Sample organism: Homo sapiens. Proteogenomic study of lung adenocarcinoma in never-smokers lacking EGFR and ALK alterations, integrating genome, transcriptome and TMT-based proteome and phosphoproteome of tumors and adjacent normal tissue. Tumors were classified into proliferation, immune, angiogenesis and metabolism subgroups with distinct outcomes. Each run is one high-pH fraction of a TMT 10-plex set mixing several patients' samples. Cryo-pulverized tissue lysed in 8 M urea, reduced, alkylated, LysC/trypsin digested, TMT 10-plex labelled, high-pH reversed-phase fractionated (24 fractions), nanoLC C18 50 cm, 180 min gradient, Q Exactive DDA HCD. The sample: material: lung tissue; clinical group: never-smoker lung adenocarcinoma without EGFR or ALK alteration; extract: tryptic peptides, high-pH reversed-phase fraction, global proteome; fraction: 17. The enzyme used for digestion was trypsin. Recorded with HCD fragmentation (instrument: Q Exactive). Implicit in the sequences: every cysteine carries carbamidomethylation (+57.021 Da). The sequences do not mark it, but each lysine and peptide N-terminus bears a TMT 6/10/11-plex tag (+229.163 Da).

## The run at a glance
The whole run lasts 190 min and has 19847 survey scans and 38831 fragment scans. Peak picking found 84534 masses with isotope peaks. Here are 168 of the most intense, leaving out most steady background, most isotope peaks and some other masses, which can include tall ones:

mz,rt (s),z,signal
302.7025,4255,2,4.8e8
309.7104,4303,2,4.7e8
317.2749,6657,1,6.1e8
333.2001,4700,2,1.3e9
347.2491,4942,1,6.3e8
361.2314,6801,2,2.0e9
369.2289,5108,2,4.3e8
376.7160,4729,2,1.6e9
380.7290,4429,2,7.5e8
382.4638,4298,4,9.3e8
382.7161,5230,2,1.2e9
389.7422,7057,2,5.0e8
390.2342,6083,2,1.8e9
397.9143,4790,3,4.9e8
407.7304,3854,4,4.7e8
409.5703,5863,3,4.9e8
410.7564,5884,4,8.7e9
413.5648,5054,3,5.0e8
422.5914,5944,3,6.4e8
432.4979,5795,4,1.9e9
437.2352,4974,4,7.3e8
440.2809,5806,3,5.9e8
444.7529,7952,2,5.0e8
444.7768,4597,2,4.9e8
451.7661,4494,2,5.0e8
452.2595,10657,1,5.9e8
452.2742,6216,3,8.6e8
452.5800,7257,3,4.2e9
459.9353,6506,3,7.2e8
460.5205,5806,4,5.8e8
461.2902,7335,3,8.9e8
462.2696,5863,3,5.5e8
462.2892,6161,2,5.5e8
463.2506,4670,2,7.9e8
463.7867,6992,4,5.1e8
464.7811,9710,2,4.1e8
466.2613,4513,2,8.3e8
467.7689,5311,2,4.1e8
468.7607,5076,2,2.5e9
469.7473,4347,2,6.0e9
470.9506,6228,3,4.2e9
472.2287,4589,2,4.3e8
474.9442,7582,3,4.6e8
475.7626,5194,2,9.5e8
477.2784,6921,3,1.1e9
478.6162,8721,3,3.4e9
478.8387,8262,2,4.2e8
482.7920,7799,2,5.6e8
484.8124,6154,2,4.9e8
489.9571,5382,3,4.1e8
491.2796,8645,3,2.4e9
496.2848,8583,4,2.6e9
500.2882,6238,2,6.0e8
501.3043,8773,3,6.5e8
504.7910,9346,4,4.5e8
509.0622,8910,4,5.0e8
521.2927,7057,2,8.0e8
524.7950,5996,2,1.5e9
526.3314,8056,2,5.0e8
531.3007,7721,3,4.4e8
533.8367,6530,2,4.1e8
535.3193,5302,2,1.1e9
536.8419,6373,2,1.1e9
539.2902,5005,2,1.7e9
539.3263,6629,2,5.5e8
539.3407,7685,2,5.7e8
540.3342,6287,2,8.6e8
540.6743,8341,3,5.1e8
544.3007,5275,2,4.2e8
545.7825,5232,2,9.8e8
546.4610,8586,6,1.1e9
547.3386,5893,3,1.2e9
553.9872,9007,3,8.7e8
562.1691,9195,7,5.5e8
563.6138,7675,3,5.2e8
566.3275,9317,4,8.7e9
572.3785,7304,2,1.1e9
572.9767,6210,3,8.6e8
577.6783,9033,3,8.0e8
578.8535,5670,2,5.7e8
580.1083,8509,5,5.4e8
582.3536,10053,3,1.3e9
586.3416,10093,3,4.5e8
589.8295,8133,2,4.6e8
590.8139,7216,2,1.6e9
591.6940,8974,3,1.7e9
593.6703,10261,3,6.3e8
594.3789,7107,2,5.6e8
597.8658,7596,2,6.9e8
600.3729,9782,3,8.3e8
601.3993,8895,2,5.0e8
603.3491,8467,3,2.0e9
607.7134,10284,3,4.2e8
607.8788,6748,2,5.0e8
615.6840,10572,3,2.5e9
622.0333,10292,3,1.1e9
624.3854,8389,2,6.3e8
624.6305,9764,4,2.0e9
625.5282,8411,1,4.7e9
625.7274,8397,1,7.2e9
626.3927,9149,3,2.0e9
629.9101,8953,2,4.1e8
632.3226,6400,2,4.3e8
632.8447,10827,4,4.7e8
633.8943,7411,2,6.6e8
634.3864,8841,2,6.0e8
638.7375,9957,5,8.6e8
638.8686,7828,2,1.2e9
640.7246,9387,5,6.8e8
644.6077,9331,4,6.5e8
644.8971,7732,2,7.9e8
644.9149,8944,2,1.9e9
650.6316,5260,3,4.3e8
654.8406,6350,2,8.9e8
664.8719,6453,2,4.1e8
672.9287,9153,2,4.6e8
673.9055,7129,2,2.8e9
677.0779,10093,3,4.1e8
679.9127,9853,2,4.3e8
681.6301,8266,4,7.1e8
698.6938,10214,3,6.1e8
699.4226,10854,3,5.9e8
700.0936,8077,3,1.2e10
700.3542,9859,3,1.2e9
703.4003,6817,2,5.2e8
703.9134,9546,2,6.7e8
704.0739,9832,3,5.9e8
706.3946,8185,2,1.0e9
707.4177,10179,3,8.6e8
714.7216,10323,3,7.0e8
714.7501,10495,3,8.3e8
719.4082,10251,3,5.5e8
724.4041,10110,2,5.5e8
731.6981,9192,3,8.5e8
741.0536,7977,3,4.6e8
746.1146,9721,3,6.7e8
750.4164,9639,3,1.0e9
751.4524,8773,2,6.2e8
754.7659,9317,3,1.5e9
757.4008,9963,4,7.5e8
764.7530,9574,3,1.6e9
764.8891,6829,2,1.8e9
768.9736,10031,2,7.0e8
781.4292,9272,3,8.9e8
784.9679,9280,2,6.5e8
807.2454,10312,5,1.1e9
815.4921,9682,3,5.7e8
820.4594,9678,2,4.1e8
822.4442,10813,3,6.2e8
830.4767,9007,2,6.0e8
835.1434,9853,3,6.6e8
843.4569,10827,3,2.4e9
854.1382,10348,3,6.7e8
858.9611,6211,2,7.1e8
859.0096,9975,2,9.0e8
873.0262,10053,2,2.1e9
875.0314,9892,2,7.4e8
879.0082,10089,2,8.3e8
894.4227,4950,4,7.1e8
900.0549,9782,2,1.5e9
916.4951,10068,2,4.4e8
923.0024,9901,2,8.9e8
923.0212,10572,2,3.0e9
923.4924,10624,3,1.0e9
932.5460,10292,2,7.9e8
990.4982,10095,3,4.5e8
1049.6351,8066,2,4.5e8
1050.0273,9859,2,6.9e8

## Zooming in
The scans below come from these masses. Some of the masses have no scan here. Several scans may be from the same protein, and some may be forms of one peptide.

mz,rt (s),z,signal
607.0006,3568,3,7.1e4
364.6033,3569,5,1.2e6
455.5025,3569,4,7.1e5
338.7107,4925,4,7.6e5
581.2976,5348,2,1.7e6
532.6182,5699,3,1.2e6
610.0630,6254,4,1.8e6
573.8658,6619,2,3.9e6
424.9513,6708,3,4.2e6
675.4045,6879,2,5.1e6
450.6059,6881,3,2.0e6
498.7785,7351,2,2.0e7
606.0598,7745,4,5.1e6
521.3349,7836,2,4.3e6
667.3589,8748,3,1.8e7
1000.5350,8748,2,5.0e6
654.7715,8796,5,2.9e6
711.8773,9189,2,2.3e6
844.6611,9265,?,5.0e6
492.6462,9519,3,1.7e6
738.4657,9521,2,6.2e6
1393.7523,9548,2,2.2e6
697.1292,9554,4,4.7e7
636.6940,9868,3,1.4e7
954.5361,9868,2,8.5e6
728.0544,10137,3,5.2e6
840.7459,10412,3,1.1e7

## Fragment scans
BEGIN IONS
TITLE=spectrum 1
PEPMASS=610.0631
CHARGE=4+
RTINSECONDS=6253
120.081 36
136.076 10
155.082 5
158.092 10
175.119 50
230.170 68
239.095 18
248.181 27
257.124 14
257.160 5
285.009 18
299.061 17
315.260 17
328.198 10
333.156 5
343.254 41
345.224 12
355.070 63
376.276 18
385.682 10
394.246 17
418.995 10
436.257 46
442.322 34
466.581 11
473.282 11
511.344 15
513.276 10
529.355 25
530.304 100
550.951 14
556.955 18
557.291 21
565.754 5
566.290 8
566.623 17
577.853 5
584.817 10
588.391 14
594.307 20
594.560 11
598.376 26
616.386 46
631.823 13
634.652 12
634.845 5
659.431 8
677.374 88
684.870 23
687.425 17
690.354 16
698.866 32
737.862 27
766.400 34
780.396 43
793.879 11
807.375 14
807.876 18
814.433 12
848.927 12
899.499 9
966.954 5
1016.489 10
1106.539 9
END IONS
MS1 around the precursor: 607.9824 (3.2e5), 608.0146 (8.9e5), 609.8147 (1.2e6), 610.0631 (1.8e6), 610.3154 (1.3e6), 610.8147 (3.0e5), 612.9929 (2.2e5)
Fragment ions:
175.119: y1 +R
345.224: y3 +AV
473.282: y4 +Q
530.304: y5 +G
677.374: y6 +F
814.433: y7 +H
1106.539: y9 +EY
631.823: y10²⁺ +R
737.862: y12²⁺ +PD
343.254: b1 +I
442.322: b2 +V
529.355: b3 +S
616.386: b4 +S
687.425: b5 +A
158.092: y1-NH3
257.160: y2-NH3
328.198: y3-NH3
513.276: y5-NH3
511.344: b3-H2O
598.376: b4-H2O
899.499: b7-CH4SO
315.260: a1
588.391: a4
659.431: a5
257.124: internal GQA
333.156: internal FGQ
120.081: immonium F
136.076: immonium Y
230.170: intact tag
Assignment: IVSSAM[Oxidation]EPDREYHFGQAVR
Reliability: 0.90
Lower-ranked matches: none close
Protein: Complement factor H (CFH, P08603)

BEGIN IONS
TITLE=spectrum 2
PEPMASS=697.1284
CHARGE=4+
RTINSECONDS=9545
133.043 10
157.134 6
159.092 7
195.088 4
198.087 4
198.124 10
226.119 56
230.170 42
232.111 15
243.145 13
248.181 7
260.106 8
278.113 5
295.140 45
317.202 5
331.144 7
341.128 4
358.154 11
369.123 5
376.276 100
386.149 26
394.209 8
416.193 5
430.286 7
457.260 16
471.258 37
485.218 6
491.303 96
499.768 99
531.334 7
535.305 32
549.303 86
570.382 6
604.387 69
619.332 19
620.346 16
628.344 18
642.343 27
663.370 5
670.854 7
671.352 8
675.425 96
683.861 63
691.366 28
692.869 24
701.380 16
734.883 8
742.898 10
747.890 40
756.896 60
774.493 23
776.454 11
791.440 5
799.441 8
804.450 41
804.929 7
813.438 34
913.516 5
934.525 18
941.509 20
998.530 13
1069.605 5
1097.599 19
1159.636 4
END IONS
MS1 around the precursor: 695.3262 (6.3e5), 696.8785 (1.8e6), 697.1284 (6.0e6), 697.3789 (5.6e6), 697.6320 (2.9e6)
Fragment ions:
376.276: y1 +K
491.303: y2 +D
604.387: y3 +I
675.425: y4 +A
774.493: y5 +V
934.525: y6 +C
1159.636: y8 +PQ
317.202: b1 +S
430.286: b2 +I
531.334: b3 +T
691.366: b4 +C
804.450: b5 +I
941.509: b6 +H
471.258: b6²⁺
998.530: b7 +G
499.768: b7²⁺
1097.599: b8 +V
549.303: b8²⁺
642.343: b9²⁺ +W
692.869: b10²⁺ +T
756.896: b11²⁺ +Q
813.438: b12²⁺ +L
628.344: y9-NH3²⁺
742.898: y11-NH3²⁺
683.861: b10-H2O²⁺
747.890: b11-H2O²⁺
804.929: b12-NH3²⁺
663.370: a4
776.454: a5
913.516: a6
1069.605: a8
195.088: internal HG
198.124: internal PQ-CO
226.119: internal PQ
232.111: internal CV-CO
260.106: internal CV
331.144: internal CVA
386.149: internal PQC
416.193: internal WTQ
485.218: internal PQCV
133.043: immonium C(cam)
159.092: immonium W
230.170: intact tag
Assignment: SITCIHGVWTQLPQCVAIDK as its M+1 isotope
Reliability: 0.99
Lower-ranked matches: none close
Protein: Complement factor H (CFH, P08603)

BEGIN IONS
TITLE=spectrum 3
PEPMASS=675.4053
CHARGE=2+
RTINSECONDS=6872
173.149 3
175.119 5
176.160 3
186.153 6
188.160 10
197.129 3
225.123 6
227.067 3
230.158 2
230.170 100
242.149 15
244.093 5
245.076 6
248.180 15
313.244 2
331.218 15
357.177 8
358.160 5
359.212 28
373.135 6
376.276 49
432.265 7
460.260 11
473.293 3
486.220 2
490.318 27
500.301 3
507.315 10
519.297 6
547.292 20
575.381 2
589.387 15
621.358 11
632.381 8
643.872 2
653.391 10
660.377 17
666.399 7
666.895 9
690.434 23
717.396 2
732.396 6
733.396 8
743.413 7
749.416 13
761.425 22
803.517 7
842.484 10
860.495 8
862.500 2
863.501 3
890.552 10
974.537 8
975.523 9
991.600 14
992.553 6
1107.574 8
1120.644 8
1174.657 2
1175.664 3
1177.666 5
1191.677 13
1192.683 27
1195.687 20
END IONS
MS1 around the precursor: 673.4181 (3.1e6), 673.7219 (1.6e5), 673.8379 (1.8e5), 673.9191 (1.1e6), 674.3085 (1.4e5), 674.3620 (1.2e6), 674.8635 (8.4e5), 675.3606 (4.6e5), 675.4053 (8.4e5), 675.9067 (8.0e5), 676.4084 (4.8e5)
Fragment ions:
376.276: y1 +K
490.318: y2 +N
589.387: y3 +V
690.434: y4 +T
803.517: y5 +L
890.552: y6 +S
991.600: y7 +T
359.212: b1 +E
460.260: b2 +T
547.292: b3 +S
660.377: b4 +L
761.425: b5 +T
860.495: b6 +V
974.537: b7 +N
473.293: y2-NH3
743.413: b5-H2O
842.484: b6-H2O
331.218: a1
432.265: a2
519.297: a3
632.381: a4
666.399: precursor-H2O²⁺
666.895: precursor-NH3²⁺
230.170: intact tag
Assignment: ETSLTVNK
Reliability: 0.99
Lower-ranked matches: none close
Protein: Proteoglycan 4 (PRG4, Q92954)

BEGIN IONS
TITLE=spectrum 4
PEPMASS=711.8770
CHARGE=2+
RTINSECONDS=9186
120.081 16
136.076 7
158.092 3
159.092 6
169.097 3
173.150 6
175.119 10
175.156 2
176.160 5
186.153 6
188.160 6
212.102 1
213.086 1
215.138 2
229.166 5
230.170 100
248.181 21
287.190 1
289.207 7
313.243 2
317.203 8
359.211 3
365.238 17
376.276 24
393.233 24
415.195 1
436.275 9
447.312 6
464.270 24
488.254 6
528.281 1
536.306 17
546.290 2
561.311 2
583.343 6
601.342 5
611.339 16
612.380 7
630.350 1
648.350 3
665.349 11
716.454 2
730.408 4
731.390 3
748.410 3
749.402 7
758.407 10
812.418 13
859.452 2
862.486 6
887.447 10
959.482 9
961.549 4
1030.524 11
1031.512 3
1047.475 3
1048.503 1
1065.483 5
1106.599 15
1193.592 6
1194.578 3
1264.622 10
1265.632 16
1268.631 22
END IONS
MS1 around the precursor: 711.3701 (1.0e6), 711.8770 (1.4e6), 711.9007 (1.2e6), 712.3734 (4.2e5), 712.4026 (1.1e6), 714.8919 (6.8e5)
Fragment ions:
376.276: y1 +K
536.306: y2 +C
665.349: y3 +E
812.418: y4 +F
959.482: y5 +F
1030.524: y6 +A
393.233: b1 +Y
464.270: b2 +A
611.339: b3 +F
758.407: b4 +F
887.447: b5 +E
1047.475: b6 +C
365.238: a1
436.275: a2
583.343: a3
730.408: a4
859.452: a5
120.081: immonium F
136.076: immonium Y
230.170: intact tag
Assignment: YAFFECK
Reliability: 0.99
Lower-ranked matches: none close
Protein: Cytochrome c oxidase assembly factor 5 (COA5, Q86WW8)
Probable second peptide in the scan: SPAYTLVWTR, charge 2, m/z 711.90; its peaks: y1 175.119, y4 561.311, b5 749.402, b6 862.486, b7 961.549, y9 1106.599

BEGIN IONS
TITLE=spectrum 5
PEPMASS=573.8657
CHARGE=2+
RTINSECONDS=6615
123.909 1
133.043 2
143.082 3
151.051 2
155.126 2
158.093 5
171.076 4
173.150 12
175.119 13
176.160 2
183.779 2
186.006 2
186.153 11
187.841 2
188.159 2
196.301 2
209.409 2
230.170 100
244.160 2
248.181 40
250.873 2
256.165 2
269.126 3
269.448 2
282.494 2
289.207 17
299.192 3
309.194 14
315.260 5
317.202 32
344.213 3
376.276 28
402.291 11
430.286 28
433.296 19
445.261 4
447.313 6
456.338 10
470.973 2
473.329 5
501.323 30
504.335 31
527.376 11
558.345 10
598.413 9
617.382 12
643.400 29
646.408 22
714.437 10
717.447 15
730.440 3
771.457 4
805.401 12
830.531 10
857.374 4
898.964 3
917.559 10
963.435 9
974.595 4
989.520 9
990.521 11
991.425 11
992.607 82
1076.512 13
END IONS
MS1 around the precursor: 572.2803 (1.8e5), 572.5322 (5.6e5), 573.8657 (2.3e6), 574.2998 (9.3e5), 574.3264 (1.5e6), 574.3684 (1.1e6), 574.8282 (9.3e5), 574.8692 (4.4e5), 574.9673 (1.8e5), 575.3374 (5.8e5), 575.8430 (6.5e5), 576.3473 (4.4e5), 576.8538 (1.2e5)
Fragment ions:
376.276: y1 +K
433.296: y2 +G
504.335: y3 +A
646.408: y5 +AA
717.447: y6 +A
830.531: y7 +L
317.202: b1 +S
430.286: b2 +L
501.323: b3 +A
643.400: b5 +AA
714.437: b6 +A
771.457: b7 +G
558.345: y4-NH3
289.207: a1
402.291: a2
473.329: a3
256.165: internal LAA
230.170: intact tag
Assignment: SLAAAAGK
Reliability: 0.80
Lower-ranked matches: none close
Protein: Somatostatin (SST, P61278), if the peptide is right

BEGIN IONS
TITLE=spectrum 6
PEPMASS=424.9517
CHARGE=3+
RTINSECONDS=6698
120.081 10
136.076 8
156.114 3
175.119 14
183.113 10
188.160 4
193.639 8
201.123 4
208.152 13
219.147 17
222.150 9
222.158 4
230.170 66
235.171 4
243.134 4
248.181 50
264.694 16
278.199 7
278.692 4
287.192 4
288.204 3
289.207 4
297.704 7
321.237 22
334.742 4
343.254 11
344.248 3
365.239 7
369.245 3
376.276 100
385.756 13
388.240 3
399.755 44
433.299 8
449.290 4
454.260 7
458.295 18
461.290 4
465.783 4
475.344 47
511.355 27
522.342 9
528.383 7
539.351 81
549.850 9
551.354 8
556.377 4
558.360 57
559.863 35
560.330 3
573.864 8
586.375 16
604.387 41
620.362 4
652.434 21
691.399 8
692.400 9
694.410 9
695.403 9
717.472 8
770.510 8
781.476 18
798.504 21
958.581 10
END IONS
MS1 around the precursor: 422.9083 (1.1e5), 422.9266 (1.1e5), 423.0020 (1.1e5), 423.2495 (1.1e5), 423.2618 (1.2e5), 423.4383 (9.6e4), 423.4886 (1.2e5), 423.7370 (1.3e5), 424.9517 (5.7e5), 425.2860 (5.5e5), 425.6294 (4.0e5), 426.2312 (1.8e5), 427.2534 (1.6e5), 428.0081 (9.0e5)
Fragment ions:
376.276: y1 +K
475.344: y2 +V
604.387: y3 +E
717.472: y4 +L
556.377: b3 +VRA
278.692: b3²⁺
798.504: b5 +LE
399.755: b5²⁺
449.290: b6²⁺ +V
586.375: y3-H2O
385.756: y5-H2O²⁺
539.351: b3-NH3
652.434: b4-NH3
781.476: b5-NH3
528.383: a3
770.510: a5
243.134: internal LE
230.170: intact tag
Assignment: VRALEVK
Reliability: 0.85
Lower-ranked matches: none close
Protein: Isoform 2 of Arrestin domain-containing protein 2 (ARRDC2, Q8TBH0-2)

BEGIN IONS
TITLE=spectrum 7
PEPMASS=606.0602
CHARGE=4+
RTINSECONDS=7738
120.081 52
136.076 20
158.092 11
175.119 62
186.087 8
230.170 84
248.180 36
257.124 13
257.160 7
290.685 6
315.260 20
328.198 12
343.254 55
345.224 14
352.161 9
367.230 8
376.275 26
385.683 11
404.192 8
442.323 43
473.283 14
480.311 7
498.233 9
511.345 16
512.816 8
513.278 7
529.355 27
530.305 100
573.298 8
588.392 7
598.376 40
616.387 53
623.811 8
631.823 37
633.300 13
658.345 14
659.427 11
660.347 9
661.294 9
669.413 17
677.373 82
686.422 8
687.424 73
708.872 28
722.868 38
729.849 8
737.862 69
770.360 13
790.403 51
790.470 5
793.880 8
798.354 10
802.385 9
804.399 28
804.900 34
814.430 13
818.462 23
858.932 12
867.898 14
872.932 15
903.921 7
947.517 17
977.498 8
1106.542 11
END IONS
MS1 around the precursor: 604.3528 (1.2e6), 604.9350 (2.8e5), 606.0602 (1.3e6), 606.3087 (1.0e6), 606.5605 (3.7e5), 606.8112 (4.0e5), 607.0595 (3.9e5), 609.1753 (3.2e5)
Against scan 1, the neutral mass is about 16.01 Da lighter. Recurring here: scan 1's y3, y4, y5, y6, y7, y9, y10²⁺ and y12²⁺.
Fragment ions:
175.119: y1 +R
345.224: y3 +AV
473.283: y4 +Q
530.305: y5 +G
677.373: y6 +F
814.430: y7 +H
977.498: y8 +Y
1106.542: y9 +E
631.823: y10²⁺ +R
737.862: y12²⁺ +PD
802.385: y13²⁺ +E
867.898: y14²⁺ +M
343.254: b1 +I
442.323: b2 +V
529.355: b3 +S
616.387: b4 +S
687.424: b5 +A
818.462: b6 +M
658.345: b10²⁺
722.868: b11²⁺ +E
804.399: b12²⁺ +Y
872.932: b13²⁺ +H
158.092: y1-NH3
257.160: y2-NH3
328.198: y3-NH3
513.278: y5-NH3
660.347: y6-NH3
511.345: b3-H2O
598.376: b4-H2O
669.413: b5-H2O
315.260: a1
588.392: a4
659.427: a5
790.470: a6
186.087: internal GQ
257.124: internal GQA
404.192: internal FGQA
498.233: internal EPDR
661.294: internal PDREY
798.354: internal PDREYH
120.081: immonium F
136.076: immonium Y
230.170: intact tag
804.900: b12²⁺ 13C
Assignment: IVSSAMEPDREYHFGQAVR
Reliability: 0.99
Lower-ranked matches: none close
Protein: Complement factor H (CFH, P08603)

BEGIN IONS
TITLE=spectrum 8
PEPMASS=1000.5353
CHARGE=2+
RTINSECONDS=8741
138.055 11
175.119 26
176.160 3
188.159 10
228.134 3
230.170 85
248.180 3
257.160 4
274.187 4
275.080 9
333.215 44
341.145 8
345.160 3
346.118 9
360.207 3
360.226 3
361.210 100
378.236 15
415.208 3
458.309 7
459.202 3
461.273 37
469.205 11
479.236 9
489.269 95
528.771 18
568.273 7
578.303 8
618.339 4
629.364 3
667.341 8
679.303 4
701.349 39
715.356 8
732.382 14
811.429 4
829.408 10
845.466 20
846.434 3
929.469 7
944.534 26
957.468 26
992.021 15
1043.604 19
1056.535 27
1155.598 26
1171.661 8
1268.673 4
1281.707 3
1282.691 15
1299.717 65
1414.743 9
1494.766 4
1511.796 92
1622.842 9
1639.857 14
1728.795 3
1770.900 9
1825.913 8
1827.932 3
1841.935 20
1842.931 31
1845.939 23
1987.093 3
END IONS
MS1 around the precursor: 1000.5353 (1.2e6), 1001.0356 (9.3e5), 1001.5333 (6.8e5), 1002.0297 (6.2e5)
Fragment ions:
175.119: y1 +R
274.187: y2 +V
458.309: y4 +AI
618.339: y5 +C
732.382: y6 +N
845.466: y7 +I
944.534: y8 +V
1043.604: y9 +V
1171.661: y10 +Q
1299.717: y11 +Q
1414.743: y12 +D
1511.796: y13 +P
1639.857: y14 +Q
361.210: b1 +M
489.269: b2 +Q
701.349: b4 +PD
829.408: b5 +Q
957.468: b6 +Q
1056.535: b7 +V
1155.598: b8 +V
257.160: y2-NH3
715.356: y6-NH3
1282.691: y11-NH3
1494.766: y13-NH3
1622.842: y14-NH3
811.429: y14-H2O²⁺
333.215: a1
461.273: a2
929.469: a6
992.021: precursor-NH3²⁺
228.134: internal QV
275.080: internal NC
341.145: internal QPD
345.160: internal CAI
346.118: internal NCA
459.202: internal INCA
469.205: internal QPDQ
568.273: internal PDQQV
667.341: internal PDQQVV
230.170: intact tag
Assignment: MQPDQQVVINCAIVR
Reliability: 0.99
Lower-ranked matches: none close
Protein: Vasodilator-stimulated phosphoprotein (VASP, P50552)

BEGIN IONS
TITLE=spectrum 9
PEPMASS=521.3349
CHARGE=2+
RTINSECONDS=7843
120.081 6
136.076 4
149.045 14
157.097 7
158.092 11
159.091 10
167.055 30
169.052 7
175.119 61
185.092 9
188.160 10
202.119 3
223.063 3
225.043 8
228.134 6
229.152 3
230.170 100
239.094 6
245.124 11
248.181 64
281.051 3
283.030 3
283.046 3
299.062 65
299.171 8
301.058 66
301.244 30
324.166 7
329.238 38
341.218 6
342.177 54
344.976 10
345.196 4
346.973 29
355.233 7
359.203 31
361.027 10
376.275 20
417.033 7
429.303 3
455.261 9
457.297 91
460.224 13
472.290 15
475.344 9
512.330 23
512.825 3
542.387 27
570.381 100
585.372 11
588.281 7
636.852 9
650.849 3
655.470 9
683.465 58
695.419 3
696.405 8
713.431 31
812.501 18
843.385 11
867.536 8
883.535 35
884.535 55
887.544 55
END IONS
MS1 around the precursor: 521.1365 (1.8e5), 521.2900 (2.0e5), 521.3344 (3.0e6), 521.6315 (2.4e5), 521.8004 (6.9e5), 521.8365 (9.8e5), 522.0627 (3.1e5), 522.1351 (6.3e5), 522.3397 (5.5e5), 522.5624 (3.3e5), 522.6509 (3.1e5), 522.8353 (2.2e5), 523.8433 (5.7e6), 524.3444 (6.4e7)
Fragment ions:
175.119: y1 +R
359.203: y3 +PS
472.290: y4 +L
585.372: y5 +L
713.431: y6 +Q
329.238: b1 +V
457.297: b2 +Q
570.381: b3 +L
683.465: b4 +L
158.092: y1-NH3
245.124: y2-NH3
342.177: y3-NH3
455.261: y4-NH3
228.134: y4-NH3²⁺
695.419: y6-H2O
696.405: y6-NH3
301.244: a1
429.303: a2
542.387: a3
655.470: a4
512.330: precursor-H2O²⁺
512.825: precursor-NH3²⁺
157.097: internal PS-CO
185.092: internal PS
355.233: internal QLL
230.170: intact tag
Assignment: VQLLPSR
Reliability: 0.99
Lower-ranked matches: none close
Protein: Nuclear envelope pore membrane protein POM 121 (POM121, Q96HA1) (or a close relative)

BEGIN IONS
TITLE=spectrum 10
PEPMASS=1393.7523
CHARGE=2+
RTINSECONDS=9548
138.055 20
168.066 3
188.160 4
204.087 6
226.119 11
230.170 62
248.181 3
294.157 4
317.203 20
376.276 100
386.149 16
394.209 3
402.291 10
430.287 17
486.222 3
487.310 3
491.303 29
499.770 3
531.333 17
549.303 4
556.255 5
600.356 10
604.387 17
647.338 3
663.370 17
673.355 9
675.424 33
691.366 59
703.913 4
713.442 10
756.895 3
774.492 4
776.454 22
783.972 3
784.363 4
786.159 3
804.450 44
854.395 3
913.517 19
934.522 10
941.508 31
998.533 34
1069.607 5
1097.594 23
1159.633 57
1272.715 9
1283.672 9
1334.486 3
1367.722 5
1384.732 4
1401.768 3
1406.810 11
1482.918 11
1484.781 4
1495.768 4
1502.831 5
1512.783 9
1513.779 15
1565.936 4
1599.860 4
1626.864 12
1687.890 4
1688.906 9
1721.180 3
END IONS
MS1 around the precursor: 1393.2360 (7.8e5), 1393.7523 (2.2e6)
Fragment ions:
376.276: y1 +K
491.303: y2 +D
604.387: y3 +I
675.424: y4 +A
774.492: y5 +V
934.522: y6 +C
1159.633: y8 +PQ
1272.715: y9 +L
1401.768: y10 +Q[Deamidated]
1502.831: y11 +T
1688.906: y12 +W
317.203: b1 +S
430.287: b2 +I
531.333: b3 +T
691.366: b4 +C
804.450: b5 +I
941.508: b6 +H
998.533: b7 +G
1097.594: b8 +V
1283.672: b9 +W
1384.732: b10 +T
1513.779: b11 +Q[Deamidated]
1626.864: b12 +L
1484.781: y11-H2O
673.355: b4-H2O
1495.768: b11-H2O
402.291: a2
663.370: a4
776.454: a5
913.517: a6
1069.607: a8
226.119: internal PQ
294.157: internal HGV
386.149: internal PQC
556.255: internal PQCVA
230.170: intact tag
Assignment: SITCIHGVWTQ[Deamidated]LPQCVAIDK as its M+1 isotope
Reliability: 0.75
Lower-ranked matches: SITCIHGVWTQLPQCVAIDK as its M+2 isotope 0.15
The 1 Da shift has two readings: isotope or deamidation.
Protein: Complement factor H (CFH, P08603)

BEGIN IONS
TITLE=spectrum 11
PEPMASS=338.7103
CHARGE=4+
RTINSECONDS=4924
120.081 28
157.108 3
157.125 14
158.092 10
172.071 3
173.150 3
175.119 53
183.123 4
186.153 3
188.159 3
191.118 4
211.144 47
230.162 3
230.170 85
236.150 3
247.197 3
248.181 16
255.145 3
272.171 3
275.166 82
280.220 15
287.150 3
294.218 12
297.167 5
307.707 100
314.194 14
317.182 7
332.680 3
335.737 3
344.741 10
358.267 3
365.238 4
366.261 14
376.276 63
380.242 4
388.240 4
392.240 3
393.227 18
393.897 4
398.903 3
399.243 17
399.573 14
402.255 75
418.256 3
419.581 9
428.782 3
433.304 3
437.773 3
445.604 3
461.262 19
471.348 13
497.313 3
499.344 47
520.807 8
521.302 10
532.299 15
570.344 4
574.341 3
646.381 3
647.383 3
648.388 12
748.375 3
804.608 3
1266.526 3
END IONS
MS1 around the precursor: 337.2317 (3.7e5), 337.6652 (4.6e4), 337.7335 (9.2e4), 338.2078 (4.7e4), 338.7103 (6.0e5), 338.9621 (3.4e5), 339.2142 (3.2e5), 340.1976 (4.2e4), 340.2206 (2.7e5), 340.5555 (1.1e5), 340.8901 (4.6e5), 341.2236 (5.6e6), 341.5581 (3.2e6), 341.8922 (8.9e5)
Fragment ions:
175.119: y1 +R
275.166: y4²⁺ +AFR
332.680: y5²⁺ +D
294.218: b1²⁺ +K
344.741: b2²⁺ +T
402.255: b3²⁺ +D
437.773: b4²⁺ +A
157.108: y1-H2O
158.092: y1-NH3
314.194: y2-NH3
461.262: y3-NH3
532.299: y4-NH3
748.375: y6-NH3
335.737: b2-H2O²⁺
120.081: immonium F
230.170: intact tag
Assignment: KTDAFRR
Reliability: 0.98
Lower-ranked matches: none close
Protein: Dysferlin (DYSF, O75923)

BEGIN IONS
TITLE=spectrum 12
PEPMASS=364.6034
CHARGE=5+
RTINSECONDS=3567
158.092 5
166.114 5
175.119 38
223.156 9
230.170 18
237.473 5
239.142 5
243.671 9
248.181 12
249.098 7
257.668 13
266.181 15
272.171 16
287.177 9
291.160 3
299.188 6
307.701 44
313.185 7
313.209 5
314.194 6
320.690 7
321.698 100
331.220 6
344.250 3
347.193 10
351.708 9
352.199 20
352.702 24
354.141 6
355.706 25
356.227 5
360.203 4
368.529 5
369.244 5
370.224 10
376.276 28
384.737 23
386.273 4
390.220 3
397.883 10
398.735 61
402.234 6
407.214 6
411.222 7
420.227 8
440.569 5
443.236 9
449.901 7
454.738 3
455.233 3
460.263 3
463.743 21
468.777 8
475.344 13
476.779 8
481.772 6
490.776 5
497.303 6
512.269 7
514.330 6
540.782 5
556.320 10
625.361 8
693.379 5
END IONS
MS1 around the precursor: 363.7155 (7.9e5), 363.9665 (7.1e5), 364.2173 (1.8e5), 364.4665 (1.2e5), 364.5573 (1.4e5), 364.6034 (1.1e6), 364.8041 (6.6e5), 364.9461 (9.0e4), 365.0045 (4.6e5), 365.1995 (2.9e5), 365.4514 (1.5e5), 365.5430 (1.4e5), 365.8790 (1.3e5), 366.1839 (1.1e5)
Fragment ions:
175.119: y1 +R
331.220: y2 +R
166.114: y2²⁺
460.263: y3 +E
287.177: y4²⁺ +I
355.706: y5²⁺ +H
237.473: y5³⁺
420.227: y6²⁺ +E
463.743: y7²⁺ +S
512.269: y8²⁺ +P
540.782: y9²⁺ +G
386.273: b1 +R
514.330: b2 +Q
257.668: b2²⁺
321.698: b3²⁺ +Q
370.224: b4²⁺ +P
398.735: b5²⁺ +G
490.776: b7²⁺ +PS
158.092: y1-NH3
313.209: y2-H2O
314.194: y2-NH3
443.236: y3-NH3
556.320: y4-NH3
693.379: y5-NH3
347.193: y5-NH3²⁺
411.222: y6-H2O²⁺
454.738: y7-H2O²⁺
455.233: y7-NH3²⁺
497.303: b2-NH3
625.361: b3-NH3
313.185: b3-NH3²⁺
390.220: b5-NH3²⁺
481.772: b7-H2O²⁺
354.141: internal SEH
230.170: intact tag
Assignment: RQQPGPSEHIERR
Reliability: 0.99
Lower-ranked matches: none close
Protein: Vasodilator-stimulated phosphoprotein (VASP, P50552)

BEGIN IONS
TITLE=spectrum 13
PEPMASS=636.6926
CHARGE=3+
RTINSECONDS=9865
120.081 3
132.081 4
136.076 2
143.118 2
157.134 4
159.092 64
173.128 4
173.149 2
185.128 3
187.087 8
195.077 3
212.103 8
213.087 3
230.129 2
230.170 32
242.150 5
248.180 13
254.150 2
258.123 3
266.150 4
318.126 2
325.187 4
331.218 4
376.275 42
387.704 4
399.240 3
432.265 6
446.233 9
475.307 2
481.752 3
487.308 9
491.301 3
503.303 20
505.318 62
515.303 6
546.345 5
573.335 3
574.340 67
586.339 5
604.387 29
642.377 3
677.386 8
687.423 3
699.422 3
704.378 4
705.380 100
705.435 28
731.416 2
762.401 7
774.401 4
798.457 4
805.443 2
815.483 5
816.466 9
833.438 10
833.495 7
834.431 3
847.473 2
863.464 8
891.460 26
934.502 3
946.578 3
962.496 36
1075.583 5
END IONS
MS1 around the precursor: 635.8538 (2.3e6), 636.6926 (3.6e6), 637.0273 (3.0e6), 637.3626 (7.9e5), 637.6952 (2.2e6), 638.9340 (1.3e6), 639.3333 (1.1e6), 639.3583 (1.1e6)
Fragment ions:
376.275: y1 +K
505.318: y2 +E
604.387: y3 +V
705.435: y4 +T
833.495: y5 +Q
946.578: y6 +L
331.218: b1 +T
432.265: b2 +T
503.303: b3 +A
574.340: b4 +A
705.380: b5 +M
891.460: b6 +W
962.496: b7 +A
1075.583: b8 +L
487.308: y2-H2O
687.423: y4-H2O
815.483: y5-H2O
816.466: y5-NH3
475.307: a3
546.345: a4
677.386: a5
863.464: a6
934.502: a7
157.134: internal AL-CO
185.128: internal AL
230.129: internal WA-CO
242.150: internal LQ
258.123: internal WA
318.126: internal MW
159.092: immonium W
230.170: intact tag
Assignment: TTAAMWALQTVEK
Reliability: 0.99
Lower-ranked matches: none close
Protein: Transmembrane protein 205 (TMEM205, Q6UW68)

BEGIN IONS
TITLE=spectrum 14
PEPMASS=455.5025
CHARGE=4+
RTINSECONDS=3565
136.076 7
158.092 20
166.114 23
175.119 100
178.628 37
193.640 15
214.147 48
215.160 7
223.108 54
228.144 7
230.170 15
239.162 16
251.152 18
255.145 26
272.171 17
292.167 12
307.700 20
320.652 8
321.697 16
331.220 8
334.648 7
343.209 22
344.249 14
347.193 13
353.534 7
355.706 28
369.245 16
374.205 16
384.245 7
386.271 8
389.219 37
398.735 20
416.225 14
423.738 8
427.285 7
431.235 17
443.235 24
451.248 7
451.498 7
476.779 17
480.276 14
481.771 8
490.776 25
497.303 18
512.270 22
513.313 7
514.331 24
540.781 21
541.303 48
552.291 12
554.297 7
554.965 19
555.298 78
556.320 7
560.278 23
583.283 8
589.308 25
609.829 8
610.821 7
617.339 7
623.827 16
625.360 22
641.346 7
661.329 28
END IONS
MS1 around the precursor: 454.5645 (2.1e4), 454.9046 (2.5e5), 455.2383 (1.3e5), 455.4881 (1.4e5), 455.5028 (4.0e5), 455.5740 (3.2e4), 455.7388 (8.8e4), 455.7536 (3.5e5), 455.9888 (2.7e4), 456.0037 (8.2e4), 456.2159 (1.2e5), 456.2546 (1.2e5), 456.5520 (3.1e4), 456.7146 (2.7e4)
The same neutral mass as scan 12, at another charge and at about the same time. The peaks in common include that scan's b5²⁺, b7²⁺, y1, y2, y2²⁺, y5²⁺, y8²⁺ and y9²⁺.
Fragment ions:
175.119: y1 +R
331.220: y2 +R
166.114: y2²⁺
355.706: y5²⁺ +HIE
512.270: y8²⁺ +PSE
540.781: y9²⁺ +G
589.308: y10²⁺ +P
386.271: b1 +R
193.640: b1²⁺
514.331: b2 +Q
321.697: b3²⁺ +Q
398.735: b5²⁺ +PG
490.776: b7²⁺ +PS
555.298: b8²⁺ +E
623.827: b9²⁺ +H
416.225: b9³⁺
158.092: y1-NH3
443.235: y3-NH3
556.320: y4-NH3
347.193: y5-NH3²⁺
497.303: b2-NH3
625.360: b3-NH3
481.771: b7-H2O²⁺
451.248: precursor-NH3⁴⁺
251.152: internal HI
230.170: intact tag
451.498: precursor-NH3⁴⁺ 13C
Assignment: RQQPGPSEHIERR
Reliability: 0.99
Lower-ranked matches: none close
Protein: Vasodilator-stimulated phosphoprotein (VASP, P50552)

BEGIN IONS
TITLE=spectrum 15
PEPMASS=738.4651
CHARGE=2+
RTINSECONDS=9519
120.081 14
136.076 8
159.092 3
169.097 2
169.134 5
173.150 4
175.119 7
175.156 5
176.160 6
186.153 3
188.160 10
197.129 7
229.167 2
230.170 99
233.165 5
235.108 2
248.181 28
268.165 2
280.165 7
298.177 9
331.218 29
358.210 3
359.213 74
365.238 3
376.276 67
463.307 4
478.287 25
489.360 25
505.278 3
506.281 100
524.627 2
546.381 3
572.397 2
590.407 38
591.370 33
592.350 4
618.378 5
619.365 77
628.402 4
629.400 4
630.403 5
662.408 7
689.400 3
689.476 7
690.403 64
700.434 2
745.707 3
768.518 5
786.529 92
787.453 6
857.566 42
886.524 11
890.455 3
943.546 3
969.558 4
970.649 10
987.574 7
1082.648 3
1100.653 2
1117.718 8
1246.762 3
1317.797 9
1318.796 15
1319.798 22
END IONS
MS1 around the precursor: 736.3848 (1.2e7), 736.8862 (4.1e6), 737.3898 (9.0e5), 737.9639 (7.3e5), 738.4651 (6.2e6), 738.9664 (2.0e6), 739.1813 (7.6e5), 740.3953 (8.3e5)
Fragment ions:
376.276: y1 +K
489.360: y2 +L
590.407: y3 +T
689.476: y4 +V
786.529: y5 +P
857.566: y6 +A
970.649: y7 +I
1117.718: y8 +F
359.213: b1 +E
506.281: b2 +F
619.365: b3 +I
690.403: b4 +A
787.453: b5 +P
886.524: b6 +V
987.574: b7 +T
1100.653: b8 +L
572.397: y3-H2O
768.518: y5-H2O
969.558: b7-H2O
1082.648: b8-H2O
331.218: a1
478.287: a2
591.370: a3
662.408: a4
169.097: internal AP
169.134: internal PV-CO
197.129: internal PV
268.165: internal APV
280.165: internal PVT-H2O
298.177: internal PVT
120.081: immonium F
230.170: intact tag
Assignment: EFIAPVTLK
Reliability: 0.99
Lower-ranked matches: none close
Protein: Procollagen-lysine,2-oxoglutarate 5-dioxygenase 2 (PLOD2, O00469)

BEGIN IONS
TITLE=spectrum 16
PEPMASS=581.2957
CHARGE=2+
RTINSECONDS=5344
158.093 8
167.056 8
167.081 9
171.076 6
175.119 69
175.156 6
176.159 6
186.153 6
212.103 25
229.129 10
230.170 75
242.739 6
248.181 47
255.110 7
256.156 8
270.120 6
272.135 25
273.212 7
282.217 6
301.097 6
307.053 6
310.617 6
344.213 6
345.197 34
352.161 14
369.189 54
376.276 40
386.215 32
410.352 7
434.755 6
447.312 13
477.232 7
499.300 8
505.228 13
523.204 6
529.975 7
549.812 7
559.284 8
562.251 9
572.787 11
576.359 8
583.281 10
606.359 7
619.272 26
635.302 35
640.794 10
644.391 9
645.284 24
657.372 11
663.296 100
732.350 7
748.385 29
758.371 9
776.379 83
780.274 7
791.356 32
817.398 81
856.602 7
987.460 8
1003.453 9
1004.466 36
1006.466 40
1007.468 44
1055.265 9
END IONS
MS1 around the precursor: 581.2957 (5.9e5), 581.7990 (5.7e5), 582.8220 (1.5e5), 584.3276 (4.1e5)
Fragment ions:
175.119: y1 +R
386.215: y3 +PN
499.300: y4 +L
657.372: y6 +GT
817.398: y7 +C
345.197: b1 +D
505.228: b2 +C
562.251: b3 +G
663.296: b4 +T
776.379: b5 +L
158.093: y1-NH3
272.135: y2-NH3
369.189: y3-NH3
645.284: b4-H2O
758.371: b5-H2O
477.232: a2
635.302: a4
748.385: a5
572.787: precursor-NH3²⁺
212.103: internal PN
230.170: intact tag
Assignment: DCGTLPNR
Reliability: 0.99
Lower-ranked matches: none close
Protein: Nuclear envelope pore membrane protein POM 121 (POM121, Q96HA1)

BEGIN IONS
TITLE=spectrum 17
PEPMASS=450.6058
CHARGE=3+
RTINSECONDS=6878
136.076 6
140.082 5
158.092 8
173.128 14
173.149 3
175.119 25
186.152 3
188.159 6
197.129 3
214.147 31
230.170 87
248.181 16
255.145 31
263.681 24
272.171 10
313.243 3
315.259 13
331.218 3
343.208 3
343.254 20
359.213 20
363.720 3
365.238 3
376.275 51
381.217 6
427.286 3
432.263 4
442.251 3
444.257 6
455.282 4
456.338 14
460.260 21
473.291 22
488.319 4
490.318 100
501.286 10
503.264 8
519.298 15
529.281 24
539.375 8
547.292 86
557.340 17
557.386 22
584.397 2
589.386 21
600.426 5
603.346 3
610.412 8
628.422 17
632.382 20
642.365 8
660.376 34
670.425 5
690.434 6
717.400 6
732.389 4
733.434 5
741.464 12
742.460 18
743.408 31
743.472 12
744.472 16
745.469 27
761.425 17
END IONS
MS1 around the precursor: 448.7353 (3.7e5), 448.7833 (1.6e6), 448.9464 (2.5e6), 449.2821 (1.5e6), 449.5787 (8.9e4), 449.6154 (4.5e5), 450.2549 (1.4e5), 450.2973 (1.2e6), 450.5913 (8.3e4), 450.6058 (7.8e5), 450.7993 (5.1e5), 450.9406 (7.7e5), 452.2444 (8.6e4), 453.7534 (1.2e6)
Same neutral mass as scan 3, in a different charge state and at about the same time. Recurring here: that scan's b2, b3, b4, b5, y1, y2, y3 and y4.
Fragment ions:
376.275: y1 +K
490.318: y2 +N
589.386: y3 +V
690.434: y4 +T
359.213: b1 +E
460.260: b2 +T
547.292: b3 +S
660.376: b4 +L
761.425: b5 +T
473.291: y2-NH3
442.251: b2-H2O
529.281: b3-H2O
642.365: b4-H2O
743.408: b5-H2O
331.218: a1
432.263: a2
519.298: a3
632.382: a4
230.170: intact tag
Assignment: ETSLTVNK
Reliability: 0.99
Lower-ranked matches: none close
Protein: Proteoglycan 4 (PRG4, Q92954)

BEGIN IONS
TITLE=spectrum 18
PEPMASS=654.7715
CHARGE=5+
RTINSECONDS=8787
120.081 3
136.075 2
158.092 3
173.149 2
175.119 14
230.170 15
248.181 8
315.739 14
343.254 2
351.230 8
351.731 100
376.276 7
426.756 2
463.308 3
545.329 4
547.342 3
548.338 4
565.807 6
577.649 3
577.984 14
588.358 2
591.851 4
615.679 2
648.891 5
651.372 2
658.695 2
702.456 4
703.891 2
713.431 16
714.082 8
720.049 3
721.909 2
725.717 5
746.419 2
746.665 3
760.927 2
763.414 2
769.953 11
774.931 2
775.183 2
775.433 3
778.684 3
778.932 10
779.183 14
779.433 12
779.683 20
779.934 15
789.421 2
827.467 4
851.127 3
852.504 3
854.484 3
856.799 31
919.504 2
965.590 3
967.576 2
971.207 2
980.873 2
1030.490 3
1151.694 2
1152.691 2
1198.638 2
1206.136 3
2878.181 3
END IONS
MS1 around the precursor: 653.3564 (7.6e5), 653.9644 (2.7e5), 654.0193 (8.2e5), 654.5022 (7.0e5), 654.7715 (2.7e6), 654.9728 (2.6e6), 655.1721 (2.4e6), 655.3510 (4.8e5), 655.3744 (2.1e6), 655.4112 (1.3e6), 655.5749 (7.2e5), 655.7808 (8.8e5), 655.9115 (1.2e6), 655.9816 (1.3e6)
Fragment ions:
175.119: y1 +R
713.431: y7
648.891: y12²⁺
769.953: y14²⁺ +IE
827.467: y15²⁺ +D
714.082: y17³⁺ +KE
856.799: y21³⁺
702.456: b2 +KD
351.731: b2²⁺
565.807: b6²⁺
577.984: b9³⁺ +KED
615.679: b10³⁺ +I
658.695: b11³⁺ +E
725.717: b13³⁺ +SN
763.414: b14³⁺ +L
971.207: b20³⁺
158.092: y1-NH3
852.504: y8-NH3
426.756: y8-NH3²⁺
965.590: y9-NH3
651.372: precursor-NH3⁵⁺
230.170: intact tag
Assignment: KDPSEDKEDIESNLLRPTGVALR
Reliability: 0.99
Lower-ranked matches: none close
Protein: Dysferlin (DYSF, O75923)

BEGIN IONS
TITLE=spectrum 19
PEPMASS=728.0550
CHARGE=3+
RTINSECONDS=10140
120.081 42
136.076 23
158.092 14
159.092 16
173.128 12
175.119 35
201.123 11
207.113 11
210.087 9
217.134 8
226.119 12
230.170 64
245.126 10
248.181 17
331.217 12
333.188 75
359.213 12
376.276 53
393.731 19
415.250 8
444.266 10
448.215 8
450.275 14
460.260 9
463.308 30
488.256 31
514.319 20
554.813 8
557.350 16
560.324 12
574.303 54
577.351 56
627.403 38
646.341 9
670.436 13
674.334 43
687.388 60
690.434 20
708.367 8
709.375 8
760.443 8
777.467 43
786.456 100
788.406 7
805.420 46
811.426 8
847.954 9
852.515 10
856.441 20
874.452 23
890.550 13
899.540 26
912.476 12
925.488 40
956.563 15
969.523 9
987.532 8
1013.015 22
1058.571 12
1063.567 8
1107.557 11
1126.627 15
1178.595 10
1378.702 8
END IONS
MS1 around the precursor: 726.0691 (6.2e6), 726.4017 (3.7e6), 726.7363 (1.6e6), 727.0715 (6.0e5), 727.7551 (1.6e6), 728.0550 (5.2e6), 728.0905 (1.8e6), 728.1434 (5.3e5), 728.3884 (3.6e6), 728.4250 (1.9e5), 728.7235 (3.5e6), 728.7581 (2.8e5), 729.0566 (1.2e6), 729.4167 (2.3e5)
Fragment ions:
175.119: y1 +R
333.188: y3 +AS
448.215: y4 +D
708.367: y6 +FL
805.420: y7 +P
847.954: y14²⁺
912.476: y15²⁺ +E
359.213: b1 +E
488.256: b2 +E
674.334: b3 +W
874.452: b5 +IS
987.532: b6 +L
1058.571: b7 +A
811.426: b11²⁺
925.488: b13²⁺ +LD
158.092: y1-NH3
245.126: y2-NH3
1107.557: y9-NH3
1178.595: y10-NH3
1378.702: y12-NH3
856.441: b5-H2O
969.523: b6-H2O
331.217: a1
460.260: a2
646.341: a3
173.128: internal IS-CO
201.123: internal IS
120.081: immonium F
136.076: immonium Y
159.092: immonium W
230.170: intact tag
Assignment: EEWISLAYRPFLDASR
Reliability: 0.99
Lower-ranked matches: none close
Protein: Alpha-1,2-mannosyltransferase ALG9 (ALG9, Q9H6U8)

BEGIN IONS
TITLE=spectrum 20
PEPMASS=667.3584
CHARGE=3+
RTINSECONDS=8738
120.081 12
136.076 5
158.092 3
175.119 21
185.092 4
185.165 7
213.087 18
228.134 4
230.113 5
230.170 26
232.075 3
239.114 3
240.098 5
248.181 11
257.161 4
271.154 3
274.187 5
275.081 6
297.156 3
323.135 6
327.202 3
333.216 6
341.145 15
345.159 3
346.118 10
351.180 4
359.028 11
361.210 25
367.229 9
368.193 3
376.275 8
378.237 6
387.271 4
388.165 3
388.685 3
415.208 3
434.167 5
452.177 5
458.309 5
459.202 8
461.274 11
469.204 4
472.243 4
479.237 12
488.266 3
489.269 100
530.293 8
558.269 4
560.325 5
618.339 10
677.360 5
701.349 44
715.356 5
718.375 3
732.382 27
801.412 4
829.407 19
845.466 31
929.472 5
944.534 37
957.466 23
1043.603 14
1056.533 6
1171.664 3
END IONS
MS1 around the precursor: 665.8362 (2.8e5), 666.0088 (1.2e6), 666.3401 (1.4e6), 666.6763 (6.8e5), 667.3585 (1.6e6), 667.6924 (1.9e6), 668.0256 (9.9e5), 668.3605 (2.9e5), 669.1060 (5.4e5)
Same neutral mass as scan 8, in a different charge state and at about the same time. The peaks in common include that scan's y2, y4, y5, y6, y7, y8, y9 and y10.
Fragment ions:
175.119: y1 +R
274.187: y2 +V
387.271: y3 +I
458.309: y4 +A
618.339: y5 +C
732.382: y6 +N
845.466: y7 +I
944.534: y8 +V
1043.603: y9 +V
1171.664: y10 +Q
361.210: b1 +M
489.269: b2 +Q
701.349: b4 +PD
829.407: b5 +Q
957.466: b6 +Q
1056.533: b7 +V
158.092: y1-NH3
257.161: y2-NH3
715.356: y6-NH3
472.243: b2-NH3
333.216: a1
461.274: a2
801.412: a5
929.472: a6
185.092: internal PD-CO
213.087: internal PD
228.134: internal QV
232.075: internal CA
275.081: internal NC
327.202: internal QVV
341.145: internal QPD
345.159: internal CAI
346.118: internal NCA
388.165: internal INC
459.202: internal INCA
469.204: internal QPDQ
230.170: intact tag
Assignment: MQPDQQVVINCAIVR
Reliability: 0.99
Lower-ranked matches: none close
Protein: Vasodilator-stimulated phosphoprotein (VASP, P50552)

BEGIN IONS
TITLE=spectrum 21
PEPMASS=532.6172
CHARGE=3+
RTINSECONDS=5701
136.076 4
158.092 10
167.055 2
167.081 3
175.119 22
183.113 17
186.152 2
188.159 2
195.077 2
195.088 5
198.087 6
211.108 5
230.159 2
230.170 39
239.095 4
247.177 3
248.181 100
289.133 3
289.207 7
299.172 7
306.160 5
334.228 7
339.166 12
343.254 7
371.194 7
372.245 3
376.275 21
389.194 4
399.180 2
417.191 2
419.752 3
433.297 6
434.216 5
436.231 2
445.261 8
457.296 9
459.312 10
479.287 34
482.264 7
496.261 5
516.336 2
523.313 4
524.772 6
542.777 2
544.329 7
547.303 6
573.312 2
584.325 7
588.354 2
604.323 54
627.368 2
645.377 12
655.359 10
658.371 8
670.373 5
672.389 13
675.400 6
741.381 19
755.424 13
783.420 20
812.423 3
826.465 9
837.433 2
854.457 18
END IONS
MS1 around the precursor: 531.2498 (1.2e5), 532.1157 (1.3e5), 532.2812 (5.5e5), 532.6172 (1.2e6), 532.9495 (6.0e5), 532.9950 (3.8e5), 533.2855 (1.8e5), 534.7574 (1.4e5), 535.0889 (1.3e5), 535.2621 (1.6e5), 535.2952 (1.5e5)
Fragment ions:
376.275: y1 +K
523.313: y2 +M[Oxidation]
837.433: y5 +QGE
343.254: b1 +L
457.296: b2 +N
544.329: b3 +S
658.371: b4 +N
459.312: y2-CH4SO
588.354: y3-CH4SO
645.377: y4-CH4SO
516.336: a3
230.170: intact tag
Assignment: LNSNTQGEM[Oxidation]K
Reliability: 0.90
Lower-ranked matches: none close
Protein: Urokinase-type plasminogen activator (PLAU, P00749)

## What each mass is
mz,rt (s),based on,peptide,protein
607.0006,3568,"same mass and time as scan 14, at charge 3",RQQPGPSEHIERR,VASP
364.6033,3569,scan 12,RQQPGPSEHIERR,VASP
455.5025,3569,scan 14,RQQPGPSEHIERR,VASP
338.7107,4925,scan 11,KTDAFRR,DYSF
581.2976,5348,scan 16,DCGTLPNR,POM121
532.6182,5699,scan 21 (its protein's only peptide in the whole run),LNSNTQGEM[Oxidation]K,PLAU (rests on one peptide)
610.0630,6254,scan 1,IVSSAM[Oxidation]EPDREYHFGQAVR,CFH
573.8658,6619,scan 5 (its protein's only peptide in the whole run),SLAAAAGK (uncertain),"SST, if the peptide is right (rests on one peptide)"
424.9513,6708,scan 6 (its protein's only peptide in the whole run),VRALEVK,ARRDC2 (rests on one peptide)
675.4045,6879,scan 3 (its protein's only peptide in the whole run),ETSLTVNK,PRG4 (rests on one peptide)
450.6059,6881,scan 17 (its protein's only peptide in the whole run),ETSLTVNK,PRG4 (rests on one peptide)
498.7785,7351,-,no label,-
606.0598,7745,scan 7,IVSSAMEPDREYHFGQAVR,CFH
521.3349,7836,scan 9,VQLLPSR,POM121 (or a close relative)
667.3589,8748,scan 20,MQPDQQVVINCAIVR,VASP
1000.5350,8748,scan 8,MQPDQQVVINCAIVR,VASP
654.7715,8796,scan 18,KDPSEDKEDIESNLLRPTGVALR,DYSF
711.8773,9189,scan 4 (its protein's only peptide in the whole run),YAFFECK,COA5 (rests on one peptide)
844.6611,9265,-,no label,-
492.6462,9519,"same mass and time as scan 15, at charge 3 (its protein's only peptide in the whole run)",EFIAPVTLK,PLOD2 (rests on one peptide)
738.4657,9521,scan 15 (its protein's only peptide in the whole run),EFIAPVTLK,PLOD2 (rests on one peptide)
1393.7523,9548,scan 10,SITCIHGVWTQ[Deamidated]LPQCVAIDK as its M+1 isotope (uncertain),CFH
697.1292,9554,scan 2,SITCIHGVWTQLPQCVAIDK as its M+1 isotope,CFH
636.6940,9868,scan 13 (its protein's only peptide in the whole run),TTAAMWALQTVEK,TMEM205 (rests on one peptide)
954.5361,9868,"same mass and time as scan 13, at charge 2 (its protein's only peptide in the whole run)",TTAAMWALQTVEK,TMEM205 (rests on one peptide)
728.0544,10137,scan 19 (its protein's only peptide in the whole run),EEWISLAYRPFLDASR,ALG9 (rests on one peptide)
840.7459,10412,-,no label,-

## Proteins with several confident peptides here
- Scans 1, 2, 7 and 10: 2 peptides of Complement factor H (CFH, P08603). These scans cover residues 157-175 and 730-749 of its 1231 residues.
- Scans 8, 12, 14 and 20: 2 peptides of Vasodilator-stimulated phosphoprotein (VASP, P50552). These scans cover residues 54-68 and 143-155 of its 380 residues.
- Scans 9 and 16: 2 peptides of Nuclear envelope pore membrane protein POM 121 (POM121, Q96HA1). These scans cover residues 216-223 and 508-514 of its 1249 residues. 1 of the peptides could also come from a close relative.
- Scans 11 and 18: 2 peptides of Dysferlin (DYSF, O75923). These scans cover residues 355-377 and 1085-1091 of its 2080 residues.